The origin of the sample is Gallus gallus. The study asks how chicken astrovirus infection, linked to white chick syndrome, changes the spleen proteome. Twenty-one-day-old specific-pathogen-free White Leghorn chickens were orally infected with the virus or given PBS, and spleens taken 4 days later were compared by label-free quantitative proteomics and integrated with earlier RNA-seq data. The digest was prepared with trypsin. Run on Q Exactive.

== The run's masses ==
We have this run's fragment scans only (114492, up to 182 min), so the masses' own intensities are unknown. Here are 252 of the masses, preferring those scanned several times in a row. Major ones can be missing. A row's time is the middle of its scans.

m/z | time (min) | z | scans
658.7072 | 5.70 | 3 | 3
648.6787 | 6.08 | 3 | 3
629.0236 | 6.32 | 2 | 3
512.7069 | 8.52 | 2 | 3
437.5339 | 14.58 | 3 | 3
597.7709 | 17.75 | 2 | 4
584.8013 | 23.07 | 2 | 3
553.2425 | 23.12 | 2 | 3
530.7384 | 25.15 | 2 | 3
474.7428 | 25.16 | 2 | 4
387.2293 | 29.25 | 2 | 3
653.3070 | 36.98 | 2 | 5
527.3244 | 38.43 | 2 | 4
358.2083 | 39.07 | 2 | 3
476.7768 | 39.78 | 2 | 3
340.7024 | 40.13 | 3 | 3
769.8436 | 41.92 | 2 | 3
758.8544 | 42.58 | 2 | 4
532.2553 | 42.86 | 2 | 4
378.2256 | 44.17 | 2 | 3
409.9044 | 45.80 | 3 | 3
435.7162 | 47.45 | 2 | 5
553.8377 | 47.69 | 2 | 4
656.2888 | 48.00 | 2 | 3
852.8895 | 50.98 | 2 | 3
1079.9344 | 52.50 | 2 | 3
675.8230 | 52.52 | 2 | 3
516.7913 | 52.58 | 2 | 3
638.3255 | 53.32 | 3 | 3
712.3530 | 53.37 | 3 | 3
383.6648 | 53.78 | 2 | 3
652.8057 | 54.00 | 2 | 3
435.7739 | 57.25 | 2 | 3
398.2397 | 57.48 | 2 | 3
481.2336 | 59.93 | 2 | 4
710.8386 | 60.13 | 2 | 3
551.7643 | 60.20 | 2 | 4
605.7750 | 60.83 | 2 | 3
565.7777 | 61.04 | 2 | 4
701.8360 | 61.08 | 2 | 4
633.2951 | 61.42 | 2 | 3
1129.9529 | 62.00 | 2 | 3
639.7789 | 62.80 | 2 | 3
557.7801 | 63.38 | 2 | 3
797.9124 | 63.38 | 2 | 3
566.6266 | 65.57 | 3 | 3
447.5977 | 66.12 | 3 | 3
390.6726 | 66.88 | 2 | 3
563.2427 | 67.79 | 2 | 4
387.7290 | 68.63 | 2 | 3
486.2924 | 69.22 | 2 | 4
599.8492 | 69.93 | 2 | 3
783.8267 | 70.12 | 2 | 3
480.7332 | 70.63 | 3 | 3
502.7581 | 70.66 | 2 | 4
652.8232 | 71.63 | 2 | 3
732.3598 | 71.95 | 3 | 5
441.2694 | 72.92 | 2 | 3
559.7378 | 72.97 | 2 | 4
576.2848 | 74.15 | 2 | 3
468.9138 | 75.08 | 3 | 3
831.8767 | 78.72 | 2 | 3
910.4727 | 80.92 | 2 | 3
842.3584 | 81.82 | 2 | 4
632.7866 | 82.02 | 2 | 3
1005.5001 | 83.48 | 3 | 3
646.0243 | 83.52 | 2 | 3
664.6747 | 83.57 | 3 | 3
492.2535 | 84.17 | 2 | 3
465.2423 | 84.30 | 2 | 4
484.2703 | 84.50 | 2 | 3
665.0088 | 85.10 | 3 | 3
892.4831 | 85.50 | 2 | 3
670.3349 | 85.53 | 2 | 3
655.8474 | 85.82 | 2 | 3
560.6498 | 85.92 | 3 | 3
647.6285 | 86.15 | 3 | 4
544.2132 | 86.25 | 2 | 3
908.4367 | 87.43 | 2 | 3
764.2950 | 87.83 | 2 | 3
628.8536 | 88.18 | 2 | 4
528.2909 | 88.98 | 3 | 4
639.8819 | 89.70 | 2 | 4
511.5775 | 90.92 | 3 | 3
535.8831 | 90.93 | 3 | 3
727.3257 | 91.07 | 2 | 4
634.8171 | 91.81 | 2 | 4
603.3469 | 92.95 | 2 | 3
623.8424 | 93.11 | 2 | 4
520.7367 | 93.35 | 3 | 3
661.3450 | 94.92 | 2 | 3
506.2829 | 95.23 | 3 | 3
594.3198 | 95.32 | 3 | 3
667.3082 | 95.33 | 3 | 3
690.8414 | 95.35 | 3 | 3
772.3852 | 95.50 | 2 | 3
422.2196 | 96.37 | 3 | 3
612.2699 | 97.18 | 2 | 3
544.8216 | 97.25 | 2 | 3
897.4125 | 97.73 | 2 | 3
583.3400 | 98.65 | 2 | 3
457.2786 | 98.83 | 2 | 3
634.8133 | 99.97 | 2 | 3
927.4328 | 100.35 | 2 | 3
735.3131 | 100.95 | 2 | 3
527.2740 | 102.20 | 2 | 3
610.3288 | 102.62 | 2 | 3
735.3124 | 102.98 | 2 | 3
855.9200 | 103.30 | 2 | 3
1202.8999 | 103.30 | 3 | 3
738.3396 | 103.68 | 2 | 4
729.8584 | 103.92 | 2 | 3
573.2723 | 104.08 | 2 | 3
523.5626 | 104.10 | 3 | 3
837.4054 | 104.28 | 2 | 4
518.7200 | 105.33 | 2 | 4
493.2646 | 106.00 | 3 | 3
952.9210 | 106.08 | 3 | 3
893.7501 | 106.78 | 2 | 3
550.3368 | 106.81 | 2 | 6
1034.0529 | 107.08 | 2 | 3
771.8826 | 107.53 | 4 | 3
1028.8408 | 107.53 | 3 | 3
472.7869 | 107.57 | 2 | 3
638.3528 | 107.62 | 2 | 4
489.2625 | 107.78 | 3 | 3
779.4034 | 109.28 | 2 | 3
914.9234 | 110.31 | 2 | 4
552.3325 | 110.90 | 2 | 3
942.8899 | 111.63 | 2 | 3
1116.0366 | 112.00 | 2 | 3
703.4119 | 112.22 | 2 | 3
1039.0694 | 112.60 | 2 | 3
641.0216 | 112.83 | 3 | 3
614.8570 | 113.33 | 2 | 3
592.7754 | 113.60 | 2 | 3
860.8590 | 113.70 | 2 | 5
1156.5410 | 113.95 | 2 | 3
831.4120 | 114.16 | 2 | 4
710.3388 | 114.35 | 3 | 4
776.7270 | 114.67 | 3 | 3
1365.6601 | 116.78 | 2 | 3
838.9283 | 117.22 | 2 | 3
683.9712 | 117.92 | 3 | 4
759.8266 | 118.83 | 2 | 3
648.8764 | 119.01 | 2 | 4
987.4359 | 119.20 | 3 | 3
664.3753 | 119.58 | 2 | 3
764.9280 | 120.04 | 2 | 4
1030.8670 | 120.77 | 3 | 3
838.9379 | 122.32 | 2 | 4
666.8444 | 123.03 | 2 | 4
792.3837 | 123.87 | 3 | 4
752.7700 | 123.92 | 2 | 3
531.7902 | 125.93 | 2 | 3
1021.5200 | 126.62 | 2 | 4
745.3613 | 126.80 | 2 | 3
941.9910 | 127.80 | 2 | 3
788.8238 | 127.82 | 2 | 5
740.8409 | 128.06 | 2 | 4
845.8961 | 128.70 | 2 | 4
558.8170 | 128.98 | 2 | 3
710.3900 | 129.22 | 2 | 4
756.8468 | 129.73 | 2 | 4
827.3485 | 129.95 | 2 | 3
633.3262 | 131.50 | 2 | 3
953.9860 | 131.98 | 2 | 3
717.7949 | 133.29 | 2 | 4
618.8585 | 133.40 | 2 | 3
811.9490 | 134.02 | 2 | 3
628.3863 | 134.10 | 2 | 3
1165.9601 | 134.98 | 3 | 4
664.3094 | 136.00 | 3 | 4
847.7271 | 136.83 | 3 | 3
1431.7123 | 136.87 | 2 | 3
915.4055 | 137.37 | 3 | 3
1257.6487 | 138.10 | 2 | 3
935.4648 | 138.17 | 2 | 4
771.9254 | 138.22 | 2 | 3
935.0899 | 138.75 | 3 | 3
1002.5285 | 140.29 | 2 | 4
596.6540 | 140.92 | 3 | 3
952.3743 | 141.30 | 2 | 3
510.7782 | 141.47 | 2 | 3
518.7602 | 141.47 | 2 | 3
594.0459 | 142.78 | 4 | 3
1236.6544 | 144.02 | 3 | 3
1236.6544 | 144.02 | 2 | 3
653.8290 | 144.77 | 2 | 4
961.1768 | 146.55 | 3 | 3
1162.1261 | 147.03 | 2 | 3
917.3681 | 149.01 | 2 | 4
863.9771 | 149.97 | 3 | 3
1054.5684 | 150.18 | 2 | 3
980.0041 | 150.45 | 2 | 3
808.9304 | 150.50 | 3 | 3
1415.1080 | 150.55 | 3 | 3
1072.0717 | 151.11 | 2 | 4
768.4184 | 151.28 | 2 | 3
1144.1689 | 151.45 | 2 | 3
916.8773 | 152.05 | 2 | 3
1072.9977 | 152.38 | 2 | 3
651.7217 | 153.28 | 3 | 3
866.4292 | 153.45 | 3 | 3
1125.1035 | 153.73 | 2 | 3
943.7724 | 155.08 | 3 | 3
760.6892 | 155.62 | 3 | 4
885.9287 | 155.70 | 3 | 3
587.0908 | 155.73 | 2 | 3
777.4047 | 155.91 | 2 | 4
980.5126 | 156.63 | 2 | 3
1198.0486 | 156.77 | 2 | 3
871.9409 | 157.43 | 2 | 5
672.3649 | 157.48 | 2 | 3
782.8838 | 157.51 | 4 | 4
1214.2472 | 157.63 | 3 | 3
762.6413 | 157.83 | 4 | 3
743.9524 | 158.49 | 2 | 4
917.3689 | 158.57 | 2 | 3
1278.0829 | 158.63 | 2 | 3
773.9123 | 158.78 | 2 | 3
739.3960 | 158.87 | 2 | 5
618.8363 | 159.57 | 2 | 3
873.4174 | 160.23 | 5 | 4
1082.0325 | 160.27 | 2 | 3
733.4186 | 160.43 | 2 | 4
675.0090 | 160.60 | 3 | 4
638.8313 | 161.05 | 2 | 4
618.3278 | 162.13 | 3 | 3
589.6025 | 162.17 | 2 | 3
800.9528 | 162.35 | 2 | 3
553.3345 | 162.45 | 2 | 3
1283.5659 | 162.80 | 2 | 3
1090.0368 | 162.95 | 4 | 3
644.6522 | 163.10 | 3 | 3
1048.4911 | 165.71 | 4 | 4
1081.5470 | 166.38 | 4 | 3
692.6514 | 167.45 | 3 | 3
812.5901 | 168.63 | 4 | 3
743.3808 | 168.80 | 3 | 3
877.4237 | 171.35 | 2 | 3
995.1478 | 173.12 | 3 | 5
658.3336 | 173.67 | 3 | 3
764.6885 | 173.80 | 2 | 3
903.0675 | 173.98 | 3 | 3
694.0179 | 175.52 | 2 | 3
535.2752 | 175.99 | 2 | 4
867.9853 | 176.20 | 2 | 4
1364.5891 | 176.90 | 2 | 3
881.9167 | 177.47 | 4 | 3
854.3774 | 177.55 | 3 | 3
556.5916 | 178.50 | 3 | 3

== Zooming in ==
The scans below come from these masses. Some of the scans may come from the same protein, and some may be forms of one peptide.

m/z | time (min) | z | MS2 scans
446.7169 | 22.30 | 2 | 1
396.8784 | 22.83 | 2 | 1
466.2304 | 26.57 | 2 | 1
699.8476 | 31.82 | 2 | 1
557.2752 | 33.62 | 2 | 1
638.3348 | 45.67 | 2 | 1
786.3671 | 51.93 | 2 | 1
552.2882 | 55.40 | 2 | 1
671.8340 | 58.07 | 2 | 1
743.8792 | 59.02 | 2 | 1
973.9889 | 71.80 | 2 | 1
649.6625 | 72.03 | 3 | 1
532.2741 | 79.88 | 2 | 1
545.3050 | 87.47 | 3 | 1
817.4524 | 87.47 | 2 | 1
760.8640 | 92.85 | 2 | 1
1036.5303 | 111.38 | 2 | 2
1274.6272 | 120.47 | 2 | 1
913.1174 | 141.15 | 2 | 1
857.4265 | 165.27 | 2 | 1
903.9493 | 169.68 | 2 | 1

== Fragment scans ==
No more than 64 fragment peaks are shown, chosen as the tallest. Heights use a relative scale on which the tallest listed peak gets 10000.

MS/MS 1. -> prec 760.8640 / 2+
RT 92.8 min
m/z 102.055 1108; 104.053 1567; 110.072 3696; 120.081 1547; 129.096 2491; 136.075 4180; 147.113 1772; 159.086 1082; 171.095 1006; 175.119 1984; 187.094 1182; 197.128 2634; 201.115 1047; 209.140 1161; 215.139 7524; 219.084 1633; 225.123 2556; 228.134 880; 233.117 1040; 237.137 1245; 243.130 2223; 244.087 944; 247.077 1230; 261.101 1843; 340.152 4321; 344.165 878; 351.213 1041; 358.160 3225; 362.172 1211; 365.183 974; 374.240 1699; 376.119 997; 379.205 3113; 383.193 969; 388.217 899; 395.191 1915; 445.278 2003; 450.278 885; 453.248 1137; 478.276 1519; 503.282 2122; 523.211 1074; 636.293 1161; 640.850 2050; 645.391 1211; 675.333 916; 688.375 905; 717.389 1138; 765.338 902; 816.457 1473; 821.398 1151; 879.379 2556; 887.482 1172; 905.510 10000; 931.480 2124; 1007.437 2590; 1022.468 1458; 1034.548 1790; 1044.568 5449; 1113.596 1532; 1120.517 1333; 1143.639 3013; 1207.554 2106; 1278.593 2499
Suggested sequence: EIASLQNELAC(+45.99)QR (near certain)
Source protein: Kinectin (KTN1, Q90631)
Assignments:
ion	m/z
a1	102.055
y1	175.119
a2	215.139
b2-H2O	225.123
b2	243.130
b4-H2O	383.193
y4	523.211
y5	636.293
y6	765.338
y7	879.379
y8	1007.437
y9	1120.517
y10	1207.554
y11	1278.593
Likely interfering peptide: AAVHVLDVAELSAAR (2+, m/z 761.42): b4 379.205, b5 478.276, y7 717.389, y8 816.457, y9 931.480, y10 1044.568, y11 1143.639

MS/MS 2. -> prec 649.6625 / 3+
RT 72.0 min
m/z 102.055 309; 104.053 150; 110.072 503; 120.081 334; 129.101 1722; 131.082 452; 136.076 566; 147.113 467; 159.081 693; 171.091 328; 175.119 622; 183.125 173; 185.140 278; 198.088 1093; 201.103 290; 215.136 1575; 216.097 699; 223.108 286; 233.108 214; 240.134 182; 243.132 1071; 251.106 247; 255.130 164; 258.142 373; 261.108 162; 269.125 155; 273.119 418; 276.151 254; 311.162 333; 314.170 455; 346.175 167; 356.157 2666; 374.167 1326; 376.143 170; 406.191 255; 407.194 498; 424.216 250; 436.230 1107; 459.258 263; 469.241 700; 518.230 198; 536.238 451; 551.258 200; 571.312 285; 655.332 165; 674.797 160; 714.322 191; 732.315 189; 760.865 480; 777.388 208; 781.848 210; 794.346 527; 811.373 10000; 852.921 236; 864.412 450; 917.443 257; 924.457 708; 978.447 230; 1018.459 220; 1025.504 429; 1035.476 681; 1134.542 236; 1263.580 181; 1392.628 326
Suggested sequence: IEALKEEVGNSQLEMEK (near certain)
Source protein: Kinectin (KTN1, Q90631)
Assignments:
ion	m/z
imm E	102.055
imm M	104.053
y1-H2O	129.101
y1	147.113
a2	215.136
b2	243.132
y2-H2O	258.142
y2	276.151
b3	314.170
y3	407.194
y4-H2O	518.230
y4	536.238
y13++	760.865
y6	777.388
y15++	852.921
y7	864.412
y16++	917.443
y8	978.447
y9-NH3	1018.459
y9	1035.476
y10	1134.542
y11	1263.580
y12	1392.628
Likely interfering peptide: SANTIPYDFNR (2+, m/z 649.31): y1 175.119, b3 273.119, b4 374.167, y3 436.230, y4 551.258, y5 714.322, y6 811.373, y7 924.457, y8 1025.504

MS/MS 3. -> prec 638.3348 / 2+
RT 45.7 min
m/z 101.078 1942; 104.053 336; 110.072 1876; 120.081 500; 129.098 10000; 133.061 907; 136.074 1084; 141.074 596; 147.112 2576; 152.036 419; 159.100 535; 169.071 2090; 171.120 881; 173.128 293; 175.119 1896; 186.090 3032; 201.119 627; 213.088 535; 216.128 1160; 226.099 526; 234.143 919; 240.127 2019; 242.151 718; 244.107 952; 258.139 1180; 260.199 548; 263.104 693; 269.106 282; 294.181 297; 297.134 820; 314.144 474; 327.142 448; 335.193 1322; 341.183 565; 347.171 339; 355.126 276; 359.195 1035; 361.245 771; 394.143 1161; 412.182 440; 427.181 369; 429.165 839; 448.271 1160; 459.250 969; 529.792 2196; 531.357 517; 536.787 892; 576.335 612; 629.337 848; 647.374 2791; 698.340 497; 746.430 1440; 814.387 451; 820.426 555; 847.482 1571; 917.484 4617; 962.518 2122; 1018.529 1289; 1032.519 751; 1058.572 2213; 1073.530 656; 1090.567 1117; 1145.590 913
Suggested sequence: GQQDTVAQLTSK (very likely)
Source protein: Kinectin (KTN1, Q90631)
Assignments:
ion	m/z
y1	147.112
b2	186.090
y2	234.143
b3	314.144
y3	335.193
b4	429.165
y4	448.271
y10-H2O++	536.787
y5	576.335
parent-H2O++	629.337
y6	647.374
y7	746.430
y8	847.482
y9	962.518
y10-NH3	1073.530
y10	1090.567
Likely interfering peptide: KSPDTDVAVTLK (2+, m/z 637.35): y3 361.245, b8 814.387, y10 1058.572, y11 1145.590

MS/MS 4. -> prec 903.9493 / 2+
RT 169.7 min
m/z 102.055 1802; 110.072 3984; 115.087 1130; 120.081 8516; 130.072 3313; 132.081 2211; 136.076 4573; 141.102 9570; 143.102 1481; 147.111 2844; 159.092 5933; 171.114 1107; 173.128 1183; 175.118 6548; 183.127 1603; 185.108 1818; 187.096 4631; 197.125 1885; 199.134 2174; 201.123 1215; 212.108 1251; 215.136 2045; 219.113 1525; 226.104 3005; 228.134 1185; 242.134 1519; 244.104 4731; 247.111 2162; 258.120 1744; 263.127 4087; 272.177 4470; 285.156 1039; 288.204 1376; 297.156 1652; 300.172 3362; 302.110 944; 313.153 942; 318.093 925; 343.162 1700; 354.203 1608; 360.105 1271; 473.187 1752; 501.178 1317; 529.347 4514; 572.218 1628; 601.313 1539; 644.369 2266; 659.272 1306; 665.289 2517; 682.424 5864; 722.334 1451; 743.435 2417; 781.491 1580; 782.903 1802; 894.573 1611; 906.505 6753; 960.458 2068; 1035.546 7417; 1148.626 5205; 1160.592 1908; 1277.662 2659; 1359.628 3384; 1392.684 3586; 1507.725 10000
Suggested sequence: LWDDELEYVDQLLR (near certain)
Source protein: Protein farnesyltransferase/geranylgeranyltransferase type-1 subunit alpha (FNTA, A0A8V0YNE3)
Assignments:
ion	m/z
imm E	102.055
imm Y	136.076
imm W	159.092
y1	175.118
a2	272.177
y2	288.204
b2	300.172
int. VDQ	343.162
int. DDE	360.105
int. DDEL	473.187
y4	529.347
y5	644.369
b5	659.272
y6	743.435
y7	906.505
y8	1035.546
y9	1148.626
y10	1277.662
y11	1392.684
y12	1507.725

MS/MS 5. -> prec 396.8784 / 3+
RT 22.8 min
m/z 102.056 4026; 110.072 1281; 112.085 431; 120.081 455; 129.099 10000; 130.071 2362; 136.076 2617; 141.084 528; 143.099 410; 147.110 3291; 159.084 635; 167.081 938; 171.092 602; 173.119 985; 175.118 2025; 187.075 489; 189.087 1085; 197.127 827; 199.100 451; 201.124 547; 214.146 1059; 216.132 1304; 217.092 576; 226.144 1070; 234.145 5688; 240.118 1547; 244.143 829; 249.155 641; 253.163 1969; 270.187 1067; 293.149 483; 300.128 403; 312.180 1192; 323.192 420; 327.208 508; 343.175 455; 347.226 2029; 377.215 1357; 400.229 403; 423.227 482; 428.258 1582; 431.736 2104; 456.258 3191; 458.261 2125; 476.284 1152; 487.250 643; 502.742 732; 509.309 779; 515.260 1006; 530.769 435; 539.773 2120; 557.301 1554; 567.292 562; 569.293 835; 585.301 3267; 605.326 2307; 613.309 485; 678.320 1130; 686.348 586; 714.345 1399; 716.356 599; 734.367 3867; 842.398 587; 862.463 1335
Suggested sequence: LRGEEEQISK (near certain)
Source protein: Kinectin (KTN1, Q90631)
Assignments:
ion	m/z
imm R-NH3	112.085
y1	147.110
y2-H2O	216.132
y2	234.145
b2-NH3	253.163
b5++	293.149
b3	327.208
y3	347.226
a4	428.258
b4	456.258
y4-NH3	458.261
a5	557.301
b5-H2O	567.292
b5	585.301
a6	686.348
b6	714.345
y6-NH3	716.356
b7	842.398
Likely interfering peptide: ISEKEEVTTR (3+, m/z 397.88): y1 175.118, b2 201.124, y3 377.215, y4 476.284, y5 605.326, y6 734.367, y7 862.463

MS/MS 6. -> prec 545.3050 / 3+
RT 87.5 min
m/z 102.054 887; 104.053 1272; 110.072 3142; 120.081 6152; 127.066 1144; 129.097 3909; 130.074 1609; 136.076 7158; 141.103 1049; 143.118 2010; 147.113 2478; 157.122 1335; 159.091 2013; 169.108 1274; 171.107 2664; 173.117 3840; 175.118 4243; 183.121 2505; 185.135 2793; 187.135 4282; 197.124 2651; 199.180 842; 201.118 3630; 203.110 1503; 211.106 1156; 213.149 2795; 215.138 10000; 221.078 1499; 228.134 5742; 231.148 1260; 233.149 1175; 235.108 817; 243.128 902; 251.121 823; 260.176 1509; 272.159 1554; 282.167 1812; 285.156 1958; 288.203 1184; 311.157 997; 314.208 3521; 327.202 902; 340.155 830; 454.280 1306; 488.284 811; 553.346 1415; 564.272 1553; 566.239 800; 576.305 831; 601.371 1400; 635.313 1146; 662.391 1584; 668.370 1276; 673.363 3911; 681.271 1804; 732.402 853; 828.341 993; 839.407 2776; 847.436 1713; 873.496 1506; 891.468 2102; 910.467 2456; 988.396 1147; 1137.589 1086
Suggested sequence: LNVAVNLNQDVGHLK (near certain)
Source protein: Kinectin (KTN1, Q90631)
Assignments:
ion	m/z
imm H	110.072
y1	147.113
b2-NH3	211.106
b2	228.134
b3	327.202
y4	454.280
y5	553.346
y6	668.370
y8	910.467
y10	1137.589

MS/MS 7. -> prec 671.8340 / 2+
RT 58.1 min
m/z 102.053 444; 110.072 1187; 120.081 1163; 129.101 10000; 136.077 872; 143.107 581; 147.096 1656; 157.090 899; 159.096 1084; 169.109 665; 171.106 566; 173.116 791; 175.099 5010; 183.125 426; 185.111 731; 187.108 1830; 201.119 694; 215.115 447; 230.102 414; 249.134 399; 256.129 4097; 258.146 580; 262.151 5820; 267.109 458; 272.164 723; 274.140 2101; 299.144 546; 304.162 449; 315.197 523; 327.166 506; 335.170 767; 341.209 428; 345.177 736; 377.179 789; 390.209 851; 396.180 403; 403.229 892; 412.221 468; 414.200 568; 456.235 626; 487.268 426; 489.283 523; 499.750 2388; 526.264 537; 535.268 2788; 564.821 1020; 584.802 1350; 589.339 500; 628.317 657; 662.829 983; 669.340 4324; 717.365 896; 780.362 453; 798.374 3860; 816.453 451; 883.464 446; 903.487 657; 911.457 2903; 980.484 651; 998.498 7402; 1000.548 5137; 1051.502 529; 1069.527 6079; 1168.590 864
Suggested sequence: SSVASLEHEVER (near certain)
Source protein: Kinectin (KTN1, Q90631)
Assignments:
ion	m/z
imm E	102.053
imm H	110.072
int. SV	187.108
b3-H2O	256.129
int. SVA	258.146
int. EH	267.109
b3	274.140
y2	304.162
b4-H2O	327.166
b4	345.177
y3	403.229
b5-H2O	414.200
y7++	456.235
y8++	499.750
y9-H2O++	526.264
y9++	535.268
y10++	584.802
y11++	628.317
parent-H2O++	662.829
y6-H2O	780.362
y6	798.374
y7	911.457
y8-H2O	980.484
y8	998.498
y9	1069.527
y10	1168.590

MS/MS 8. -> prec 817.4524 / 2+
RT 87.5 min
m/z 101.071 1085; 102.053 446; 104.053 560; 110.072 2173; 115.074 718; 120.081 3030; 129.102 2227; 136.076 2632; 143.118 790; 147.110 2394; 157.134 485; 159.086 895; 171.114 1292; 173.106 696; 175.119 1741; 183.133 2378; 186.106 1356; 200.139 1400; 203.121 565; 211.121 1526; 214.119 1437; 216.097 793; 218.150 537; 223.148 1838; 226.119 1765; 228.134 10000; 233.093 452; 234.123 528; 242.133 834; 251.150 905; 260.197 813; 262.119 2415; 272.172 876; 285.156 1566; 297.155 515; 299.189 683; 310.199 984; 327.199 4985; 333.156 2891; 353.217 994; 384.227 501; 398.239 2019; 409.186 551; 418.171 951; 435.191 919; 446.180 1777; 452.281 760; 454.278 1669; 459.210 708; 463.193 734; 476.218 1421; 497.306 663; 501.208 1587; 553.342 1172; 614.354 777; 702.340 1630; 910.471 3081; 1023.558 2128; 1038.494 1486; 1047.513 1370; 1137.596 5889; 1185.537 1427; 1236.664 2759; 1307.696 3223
Same neutral mass as scan 6, in a different charge state and at about the same time. Recurring here: that scan's b2, b3, y4, y5, y8 and y10.
Suggested sequence: LNVAVNLNQDVGHLK (near certain)
Source protein: Kinectin (KTN1, Q90631)
Assignments:
ion	m/z
imm Q	101.071
imm H	110.072
y1-H2O	129.102
int. VA-CO	143.118
int. VA	171.114
a2	200.139
int. NV	214.119
b2	228.134
int. HL	251.150
y2	260.197
int. NVA	285.156
b3	327.199
b4	398.239
y4	454.278
b5	497.306
y5	553.342
y8	910.471
y9	1023.558
y10	1137.596
y11	1236.664
y12	1307.696

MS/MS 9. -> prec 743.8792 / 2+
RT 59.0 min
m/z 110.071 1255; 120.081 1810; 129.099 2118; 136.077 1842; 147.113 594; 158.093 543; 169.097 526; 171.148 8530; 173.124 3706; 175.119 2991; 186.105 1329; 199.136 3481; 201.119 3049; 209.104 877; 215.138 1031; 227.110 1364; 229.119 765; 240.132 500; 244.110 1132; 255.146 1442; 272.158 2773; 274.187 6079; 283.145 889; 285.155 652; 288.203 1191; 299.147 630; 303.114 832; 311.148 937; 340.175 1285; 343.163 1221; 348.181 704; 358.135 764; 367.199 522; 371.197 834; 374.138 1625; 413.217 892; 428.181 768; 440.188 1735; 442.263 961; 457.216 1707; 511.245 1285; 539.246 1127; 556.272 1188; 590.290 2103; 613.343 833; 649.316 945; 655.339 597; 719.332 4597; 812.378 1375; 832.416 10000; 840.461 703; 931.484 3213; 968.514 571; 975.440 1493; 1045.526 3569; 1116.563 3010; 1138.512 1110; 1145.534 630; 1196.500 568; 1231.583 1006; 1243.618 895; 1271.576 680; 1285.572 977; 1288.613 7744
Suggested sequence: VVGDANVIENSDVR (near certain)
Source protein: Kinectin (KTN1, Q90631)
Assignments:
ion	m/z
y1-NH3	158.093
a2	171.148
y1	175.119
y2	274.187
int. ANV	285.155
int. VGDA	343.163
int. GDAN	358.135
b6-NH3	539.246
b6	556.272
y5	590.290
b7	655.339
y6	719.332
y7	832.416
y8	931.484
y9	1045.526
y10	1116.563
y11	1231.583
y12-NH3	1271.576
y12	1288.613

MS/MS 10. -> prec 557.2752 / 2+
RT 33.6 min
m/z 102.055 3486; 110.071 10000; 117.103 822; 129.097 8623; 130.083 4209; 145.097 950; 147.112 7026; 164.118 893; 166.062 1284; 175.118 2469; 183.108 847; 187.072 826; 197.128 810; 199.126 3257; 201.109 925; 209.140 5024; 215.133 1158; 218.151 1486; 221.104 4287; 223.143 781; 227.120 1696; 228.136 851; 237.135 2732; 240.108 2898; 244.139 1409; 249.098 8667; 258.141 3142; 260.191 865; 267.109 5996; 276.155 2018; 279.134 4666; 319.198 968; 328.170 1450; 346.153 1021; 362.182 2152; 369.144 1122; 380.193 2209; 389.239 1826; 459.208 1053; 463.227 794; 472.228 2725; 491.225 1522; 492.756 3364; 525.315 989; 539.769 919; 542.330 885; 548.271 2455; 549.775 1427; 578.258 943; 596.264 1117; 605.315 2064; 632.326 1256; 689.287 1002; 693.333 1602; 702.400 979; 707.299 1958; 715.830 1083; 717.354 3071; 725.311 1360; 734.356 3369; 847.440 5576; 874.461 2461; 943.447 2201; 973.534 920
Suggested sequence: EHLESELEK (near certain)
Source protein: Kinectin (KTN1, Q90631)
Assignments:
ion	m/z
a1	102.055
imm H	110.071
y1	147.112
b2-H2O	249.098
y2-H2O	258.141
b2	267.109
y2	276.155
b3-H2O	362.182
b3	380.193
y3	389.239
int. LESE	459.208
b4-H2O	491.225
y8++	492.756
parent-H2O++	548.271
b5-H2O	578.258
b5	596.264
y5	605.315
b6-H2O	707.299
b6	725.311
y6	734.356
y7	847.440
Likely interfering peptide: HVGDLGNVTAK (2+, m/z 555.80): y2 218.151, b2 237.135, y3 319.198, b7 693.333, y9 874.461, y10 973.534

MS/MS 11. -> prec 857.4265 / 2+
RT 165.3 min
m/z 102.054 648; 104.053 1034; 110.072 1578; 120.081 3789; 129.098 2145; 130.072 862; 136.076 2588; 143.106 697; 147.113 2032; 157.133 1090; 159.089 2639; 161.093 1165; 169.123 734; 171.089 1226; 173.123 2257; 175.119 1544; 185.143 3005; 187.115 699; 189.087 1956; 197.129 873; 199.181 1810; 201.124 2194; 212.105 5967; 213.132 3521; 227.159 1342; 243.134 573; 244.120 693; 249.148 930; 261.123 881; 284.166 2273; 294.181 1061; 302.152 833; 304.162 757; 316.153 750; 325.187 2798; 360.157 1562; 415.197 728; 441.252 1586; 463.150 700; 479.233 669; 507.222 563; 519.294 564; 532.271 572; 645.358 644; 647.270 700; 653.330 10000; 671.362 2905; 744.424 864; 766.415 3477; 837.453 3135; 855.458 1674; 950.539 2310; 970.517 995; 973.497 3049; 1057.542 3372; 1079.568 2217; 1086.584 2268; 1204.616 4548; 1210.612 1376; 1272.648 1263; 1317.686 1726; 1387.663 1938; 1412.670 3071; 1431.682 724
Suggested sequence: TSISDMELALPDFFK (near certain)
Source protein: Cartilage-associated protein (CRTAP, Q90830)
Assignments:
ion	m/z
imm E	102.054
imm M	104.053
imm F	120.081
y1	147.113
a2	161.093
b2	189.087
y2	294.181
int. ISD	316.153
int. PDF	360.157
y3	441.252
int. SDME	463.150
int. PDFF	507.222
y5	653.330
y6	766.415
y7	837.453
y8	950.539
y9	1079.568
y10	1210.612
y12	1412.670

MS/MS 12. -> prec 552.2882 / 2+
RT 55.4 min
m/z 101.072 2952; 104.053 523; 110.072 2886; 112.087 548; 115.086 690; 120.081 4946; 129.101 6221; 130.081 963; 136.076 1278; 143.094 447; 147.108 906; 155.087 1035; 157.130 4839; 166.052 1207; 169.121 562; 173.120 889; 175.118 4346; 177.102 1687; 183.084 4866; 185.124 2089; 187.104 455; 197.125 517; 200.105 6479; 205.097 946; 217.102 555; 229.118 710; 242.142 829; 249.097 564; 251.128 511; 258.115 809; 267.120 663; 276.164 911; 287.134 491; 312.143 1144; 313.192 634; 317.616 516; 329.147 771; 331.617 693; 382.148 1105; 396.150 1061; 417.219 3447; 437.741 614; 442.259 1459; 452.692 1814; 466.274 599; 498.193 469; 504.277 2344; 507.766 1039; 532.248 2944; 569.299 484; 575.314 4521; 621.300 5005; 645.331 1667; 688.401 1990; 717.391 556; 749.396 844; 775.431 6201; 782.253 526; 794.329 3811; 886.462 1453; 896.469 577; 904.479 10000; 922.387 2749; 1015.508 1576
Suggested sequence: AQESLASLER (near certain)
Source protein: Kinectin (KTN1, Q90631)
Assignments:
ion	m/z
imm Q	101.072
imm R-NH3	112.087
y1	175.118
b2	200.105
y2-NH3	287.134
b3	329.147
y4	504.277
y9-H2O++	507.766
y5	575.314
y6	688.401
y7	775.431
y8-H2O	886.462
y8	904.479
y9-NH3	1015.508

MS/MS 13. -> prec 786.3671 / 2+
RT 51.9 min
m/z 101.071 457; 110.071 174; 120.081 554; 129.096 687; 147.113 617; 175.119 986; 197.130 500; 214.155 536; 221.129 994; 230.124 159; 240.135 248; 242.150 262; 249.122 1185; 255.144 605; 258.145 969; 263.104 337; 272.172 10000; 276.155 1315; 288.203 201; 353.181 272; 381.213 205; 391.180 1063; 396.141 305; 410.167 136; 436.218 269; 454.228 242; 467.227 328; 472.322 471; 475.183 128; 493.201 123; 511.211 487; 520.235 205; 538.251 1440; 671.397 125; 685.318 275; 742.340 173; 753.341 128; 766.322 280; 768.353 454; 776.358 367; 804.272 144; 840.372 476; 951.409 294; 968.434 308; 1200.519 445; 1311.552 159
Suggested sequence: QLQTMQSENESFK via the M+2 peak (near certain)
Source protein: Kinectin (KTN1, Q90631)
Assignments:
ion	m/z
a1	101.071
imm F	120.081
y1	147.113
a2	214.155
b2	242.150
b3-NH3	353.181
y3	381.213
b4-NH3	454.228
y6	753.341
parent-H2O++	776.358
y7	840.372
y8-NH3	951.409
y8	968.434
y10	1200.519
y11-NH3	1311.552

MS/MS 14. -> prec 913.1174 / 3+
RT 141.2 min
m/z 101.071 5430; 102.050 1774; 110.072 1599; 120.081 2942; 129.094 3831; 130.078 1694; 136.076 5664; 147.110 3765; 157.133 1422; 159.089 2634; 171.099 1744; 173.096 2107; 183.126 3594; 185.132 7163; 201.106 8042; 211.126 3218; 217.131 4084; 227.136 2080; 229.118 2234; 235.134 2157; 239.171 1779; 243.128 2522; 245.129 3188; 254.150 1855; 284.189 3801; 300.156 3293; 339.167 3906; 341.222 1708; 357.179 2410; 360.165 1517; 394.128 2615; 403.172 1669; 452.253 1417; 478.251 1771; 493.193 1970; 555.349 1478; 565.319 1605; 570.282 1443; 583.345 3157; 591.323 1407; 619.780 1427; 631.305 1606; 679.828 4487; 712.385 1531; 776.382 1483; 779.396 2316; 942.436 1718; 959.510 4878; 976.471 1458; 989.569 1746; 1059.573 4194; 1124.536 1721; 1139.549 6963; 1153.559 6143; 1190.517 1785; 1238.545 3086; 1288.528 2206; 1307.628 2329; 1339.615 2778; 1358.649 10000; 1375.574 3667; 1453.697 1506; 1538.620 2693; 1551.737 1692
Suggested sequence: EVQYTLEMITAVPHNESAWNYLK via the M+1 peak (very likely)
Source protein: Protein farnesyltransferase/geranylgeranyltransferase type-1 subunit alpha (FNTA, A0A8V0YNE3)
Assignments:
ion	m/z
imm Q	101.071
imm H	110.072
imm Y	136.076
y1	147.110
imm W	159.089
b2	229.118
b3-H2O	339.167
b3	357.179
y10++	631.305
y11++	679.828
y9	1124.536
y11	1358.649

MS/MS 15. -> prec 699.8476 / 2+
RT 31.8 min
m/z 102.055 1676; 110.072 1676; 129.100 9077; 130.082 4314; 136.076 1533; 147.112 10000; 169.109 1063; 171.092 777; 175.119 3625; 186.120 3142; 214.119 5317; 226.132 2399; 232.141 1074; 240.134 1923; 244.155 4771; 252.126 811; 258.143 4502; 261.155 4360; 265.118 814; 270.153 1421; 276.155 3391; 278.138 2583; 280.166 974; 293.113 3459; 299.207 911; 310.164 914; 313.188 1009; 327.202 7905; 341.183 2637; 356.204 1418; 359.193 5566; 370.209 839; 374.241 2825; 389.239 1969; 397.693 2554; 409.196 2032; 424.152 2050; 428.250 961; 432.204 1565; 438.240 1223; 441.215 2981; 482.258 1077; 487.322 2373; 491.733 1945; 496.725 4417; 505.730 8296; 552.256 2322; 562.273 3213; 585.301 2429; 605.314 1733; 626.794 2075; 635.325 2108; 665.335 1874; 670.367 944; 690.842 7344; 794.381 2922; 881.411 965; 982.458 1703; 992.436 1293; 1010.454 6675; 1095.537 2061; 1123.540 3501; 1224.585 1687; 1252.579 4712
Relative to scan 10, the neutral mass is about 285.14 Da heavier. The peaks in common include that scan's y1, y2, y3 and y5. Moved by the same mass, divided by the ion's charge: scan 10's b2 to 552.256 (b4 here), b3 to 665.335 (b5 here), b5 to 881.411 (b7 here), b6 to 1010.454 (b8 here), y8++ to 635.325 (y10++ here).
Suggested sequence: EREHLESELEK (near certain)
Source protein: Kinectin (KTN1, Q90631)
Assignments:
ion	m/z
a1	102.055
imm H	110.072
y1	147.112
y2-H2O	258.143
y2	276.155
y3	389.239
b6++	397.693
b7-H2O++	432.204
b8-H2O++	496.725
b8++	505.730
b4	552.256
b9++	562.273
y5	605.314
b10++	626.794
y10++	635.325
b5	665.335
parent-H2O++	690.842
b6	794.381
b7	881.411
a8	982.458
b8-H2O	992.436
b8	1010.454
y9-H2O	1095.537
b9	1123.540
a10	1224.585
b10	1252.579

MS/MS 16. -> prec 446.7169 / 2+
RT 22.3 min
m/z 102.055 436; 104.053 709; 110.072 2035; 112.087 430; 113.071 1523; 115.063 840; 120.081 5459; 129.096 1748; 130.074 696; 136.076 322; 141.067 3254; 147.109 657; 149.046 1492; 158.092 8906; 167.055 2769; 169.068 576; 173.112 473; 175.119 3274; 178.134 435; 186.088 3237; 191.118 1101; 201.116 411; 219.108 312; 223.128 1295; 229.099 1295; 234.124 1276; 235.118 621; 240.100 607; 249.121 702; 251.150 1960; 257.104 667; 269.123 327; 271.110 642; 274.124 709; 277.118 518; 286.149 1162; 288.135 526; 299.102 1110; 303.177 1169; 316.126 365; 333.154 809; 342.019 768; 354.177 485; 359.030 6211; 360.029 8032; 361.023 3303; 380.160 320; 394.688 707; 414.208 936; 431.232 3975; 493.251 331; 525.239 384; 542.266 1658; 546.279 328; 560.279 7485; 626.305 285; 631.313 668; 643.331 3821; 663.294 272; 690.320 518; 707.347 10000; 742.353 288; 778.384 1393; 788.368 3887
Suggested sequence: NAFEQQR (near certain)
Source protein: Kinectin (KTN1, Q90631)
Assignments:
ion	m/z
imm E	102.055
imm R-NH3	112.087
imm F	120.081
a2	158.092
y1	175.119
b2	186.088
int. FE-CO	249.121
int. FE	277.118
y2-NH3	286.149
y2	303.177
b3-NH3	316.126
b3	333.154
y5++	354.177
y3-NH3	414.208
y3	431.232
y4-H2O	542.266
y4	560.279
y5-NH3	690.320
y5	707.347
y6	778.384

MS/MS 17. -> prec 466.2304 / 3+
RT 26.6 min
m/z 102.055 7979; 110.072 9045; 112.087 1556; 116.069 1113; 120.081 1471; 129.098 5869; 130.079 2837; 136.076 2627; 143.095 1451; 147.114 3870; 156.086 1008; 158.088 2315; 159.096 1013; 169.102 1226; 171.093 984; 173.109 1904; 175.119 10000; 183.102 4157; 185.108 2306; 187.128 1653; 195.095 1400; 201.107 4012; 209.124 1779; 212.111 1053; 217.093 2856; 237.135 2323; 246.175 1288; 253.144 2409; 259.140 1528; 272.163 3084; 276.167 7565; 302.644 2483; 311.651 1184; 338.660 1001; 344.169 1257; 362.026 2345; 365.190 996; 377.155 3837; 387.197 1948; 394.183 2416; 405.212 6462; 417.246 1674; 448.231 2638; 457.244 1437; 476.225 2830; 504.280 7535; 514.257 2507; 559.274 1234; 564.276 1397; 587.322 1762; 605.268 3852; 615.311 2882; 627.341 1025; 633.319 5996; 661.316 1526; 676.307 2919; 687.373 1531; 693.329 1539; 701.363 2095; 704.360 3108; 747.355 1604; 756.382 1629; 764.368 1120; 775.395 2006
Suggested sequence: QQHVEAAEVETR (near certain)
Source protein: Kinectin (KTN1, Q90631)
Assignments:
ion	m/z
imm E	102.055
imm H	110.072
imm R-NH3	112.087
y1	175.119
int. HV	237.135
y2-NH3	259.140
y2	276.167
b5-H2O++	302.644
b5++	311.651
b6-NH3++	338.660
y6-NH3++	344.169
b3-NH3	377.155
y3-H2O	387.197
b3	394.183
y3	405.212
b4-NH3	476.225
y4	504.280
b5-NH3	605.268
y5-H2O	615.311
y5	633.319
b6-NH3	676.307
b6	693.329
y6	704.360
b7	764.368
y7	775.395

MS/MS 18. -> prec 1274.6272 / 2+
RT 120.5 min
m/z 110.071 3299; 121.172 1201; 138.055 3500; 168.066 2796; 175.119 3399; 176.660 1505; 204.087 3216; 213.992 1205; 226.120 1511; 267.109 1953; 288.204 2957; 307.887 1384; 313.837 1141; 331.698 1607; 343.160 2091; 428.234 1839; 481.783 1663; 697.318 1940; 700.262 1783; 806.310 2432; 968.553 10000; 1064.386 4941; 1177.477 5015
Suggested sequence: no confident match

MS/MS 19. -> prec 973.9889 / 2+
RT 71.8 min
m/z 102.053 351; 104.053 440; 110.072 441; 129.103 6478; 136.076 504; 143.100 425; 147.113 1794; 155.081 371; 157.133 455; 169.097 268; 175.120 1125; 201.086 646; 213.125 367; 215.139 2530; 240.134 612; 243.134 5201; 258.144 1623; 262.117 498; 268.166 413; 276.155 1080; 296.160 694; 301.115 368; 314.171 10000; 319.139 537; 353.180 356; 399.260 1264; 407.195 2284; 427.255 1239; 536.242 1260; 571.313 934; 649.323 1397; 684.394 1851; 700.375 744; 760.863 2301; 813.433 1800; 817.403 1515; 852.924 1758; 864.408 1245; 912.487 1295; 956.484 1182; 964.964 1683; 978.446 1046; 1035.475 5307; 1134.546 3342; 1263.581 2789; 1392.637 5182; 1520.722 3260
The same neutral mass as scan 2, in a different charge state and at about the same time. The peaks in common include scan 2's y7, y8, y9, y10, y11, y12, y13++ and y15++.
Suggested sequence: IEALKEEVGNSQLEMEK (near certain)
Source protein: Kinectin (KTN1, Q90631)
Assignments:
ion	m/z
imm E	102.053
imm M	104.053
y1-H2O	129.103
y1	147.113
int. EA	201.086
a2	215.139
b2	243.134
y2-H2O	258.144
y2	276.155
b3-H2O	296.160
b3	314.171
a4	399.260
y3	407.195
b4	427.255
y4	536.242
y5	649.323
b6	684.394
y13++	760.863
b7	813.433
y14++	817.403
y15++	852.924
y7	864.408
b8	912.487
y8	978.446
y9	1035.475
y10	1134.546
y11	1263.581
y12	1392.637
y13	1520.722

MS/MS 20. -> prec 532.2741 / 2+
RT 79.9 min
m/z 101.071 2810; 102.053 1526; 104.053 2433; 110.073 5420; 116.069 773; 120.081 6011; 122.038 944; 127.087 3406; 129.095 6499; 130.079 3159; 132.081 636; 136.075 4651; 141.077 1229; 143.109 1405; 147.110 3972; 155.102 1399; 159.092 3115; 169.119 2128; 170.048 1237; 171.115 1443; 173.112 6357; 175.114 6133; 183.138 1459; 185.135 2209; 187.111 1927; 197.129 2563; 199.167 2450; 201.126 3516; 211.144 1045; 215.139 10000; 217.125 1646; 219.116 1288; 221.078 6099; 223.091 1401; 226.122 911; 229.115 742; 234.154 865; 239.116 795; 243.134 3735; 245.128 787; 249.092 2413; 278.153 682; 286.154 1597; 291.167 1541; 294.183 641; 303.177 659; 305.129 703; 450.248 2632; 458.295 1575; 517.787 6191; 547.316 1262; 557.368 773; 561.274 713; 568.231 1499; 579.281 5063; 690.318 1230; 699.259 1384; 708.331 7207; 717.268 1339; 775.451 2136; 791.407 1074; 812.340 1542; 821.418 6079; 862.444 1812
Suggested sequence: ELLEEFQR (near certain)
Source protein: Cartilage-associated protein (CRTAP, Q90830)
Assignments:
ion	m/z
imm Q	101.071
a1	102.053
imm F	120.081
a2	215.139
b2	243.134
y2-NH3	286.154
y2	303.177
y3	450.248
y4-H2O	561.274
y4	579.281
y5-H2O	690.318
y5	708.331
y6	821.418

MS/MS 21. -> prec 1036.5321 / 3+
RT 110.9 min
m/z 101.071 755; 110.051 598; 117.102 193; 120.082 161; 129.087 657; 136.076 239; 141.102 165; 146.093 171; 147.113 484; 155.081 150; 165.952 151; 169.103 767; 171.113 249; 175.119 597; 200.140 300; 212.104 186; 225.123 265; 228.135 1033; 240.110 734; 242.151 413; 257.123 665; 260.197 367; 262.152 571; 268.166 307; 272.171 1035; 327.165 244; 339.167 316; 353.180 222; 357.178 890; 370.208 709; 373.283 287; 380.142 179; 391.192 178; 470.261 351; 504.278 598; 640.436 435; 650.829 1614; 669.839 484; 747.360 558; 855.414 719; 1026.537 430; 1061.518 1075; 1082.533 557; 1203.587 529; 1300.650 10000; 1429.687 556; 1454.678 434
Suggested sequence: VQELEQQNLQQLQQVPAASQVQDLESR via the M+1 peak (near certain)
Source protein: Kinectin (KTN1, Q90631)
Assignments:
ion	m/z
imm Q	101.071
y1	175.119
a2	200.140
b2	228.135
int. LQ	242.151
int. QQ	257.123
y2	262.152
int. VPA	268.166
int. PAAS	327.165
b3-H2O	339.167
b3	357.178
int. LQQ	370.208
y3	391.192
b4	470.261
y4	504.278
y12++	650.829
y6	747.360
b7	855.414
y9	1061.518
b9	1082.533
y11	1203.587
y12	1300.650

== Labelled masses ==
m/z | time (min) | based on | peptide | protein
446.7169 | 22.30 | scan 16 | NAFEQQR | KTN1
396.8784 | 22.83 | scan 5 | LRGEEEQISK | KTN1
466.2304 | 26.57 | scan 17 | QQHVEAAEVETR | KTN1
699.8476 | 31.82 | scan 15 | EREHLESELEK | KTN1
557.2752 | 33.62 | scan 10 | EHLESELEK | KTN1
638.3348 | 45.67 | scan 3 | GQQDTVAQLTSK | KTN1
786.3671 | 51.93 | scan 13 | QLQTMQSENESFK via the M+2 peak | KTN1
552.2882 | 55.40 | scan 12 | AQESLASLER | KTN1
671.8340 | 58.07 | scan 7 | SSVASLEHEVER | KTN1
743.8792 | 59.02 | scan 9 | VVGDANVIENSDVR | KTN1
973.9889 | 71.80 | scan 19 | IEALKEEVGNSQLEMEK | KTN1
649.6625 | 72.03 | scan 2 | IEALKEEVGNSQLEMEK | KTN1
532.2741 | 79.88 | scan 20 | ELLEEFQR | CRTAP
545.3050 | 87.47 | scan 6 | LNVAVNLNQDVGHLK | KTN1
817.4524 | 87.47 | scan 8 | LNVAVNLNQDVGHLK | KTN1
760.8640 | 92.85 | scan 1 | EIASLQNELAC(+45.99)QR | KTN1
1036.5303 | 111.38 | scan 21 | VQELEQQNLQQLQQVPAASQVQDLESR via the M+1 peak | KTN1
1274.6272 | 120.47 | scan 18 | unknown | -
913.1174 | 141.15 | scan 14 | EVQYTLEMITAVPHNESAWNYLK via the M+1 peak | FNTA
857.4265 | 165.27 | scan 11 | TSISDMELALPDFFK | CRTAP
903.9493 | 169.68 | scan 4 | LWDDELEYVDQLLR | FNTA

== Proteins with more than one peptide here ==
- Scans 1, 2, 3, 5, 6, 7, 8, 9, 10, 12, 13, 15, 16, 17, 19 and 21: 14 peptides of Kinectin (KTN1, Q90631). These scans cover residues 841-857, 902-950, 968-980, 1013-1032, 1068-1079, 1186-1197, 1211-1221, 1292-1301, 1306-1319 and 1329-1343 of its 1364 residues.
- Scans 4 and 14: 2 peptides of Protein farnesyltransferase/geranylgeranyltransferase type-1 subunit alpha (FNTA, A0A8V0YNE3). These scans cover residues 259-272 and 303-325 of its 425 residues.
- Scans 11 and 20: 2 peptides of Cartilage-associated protein (CRTAP, Q90830). These scans cover residues 127-134 and 214-228 of its 271 residues.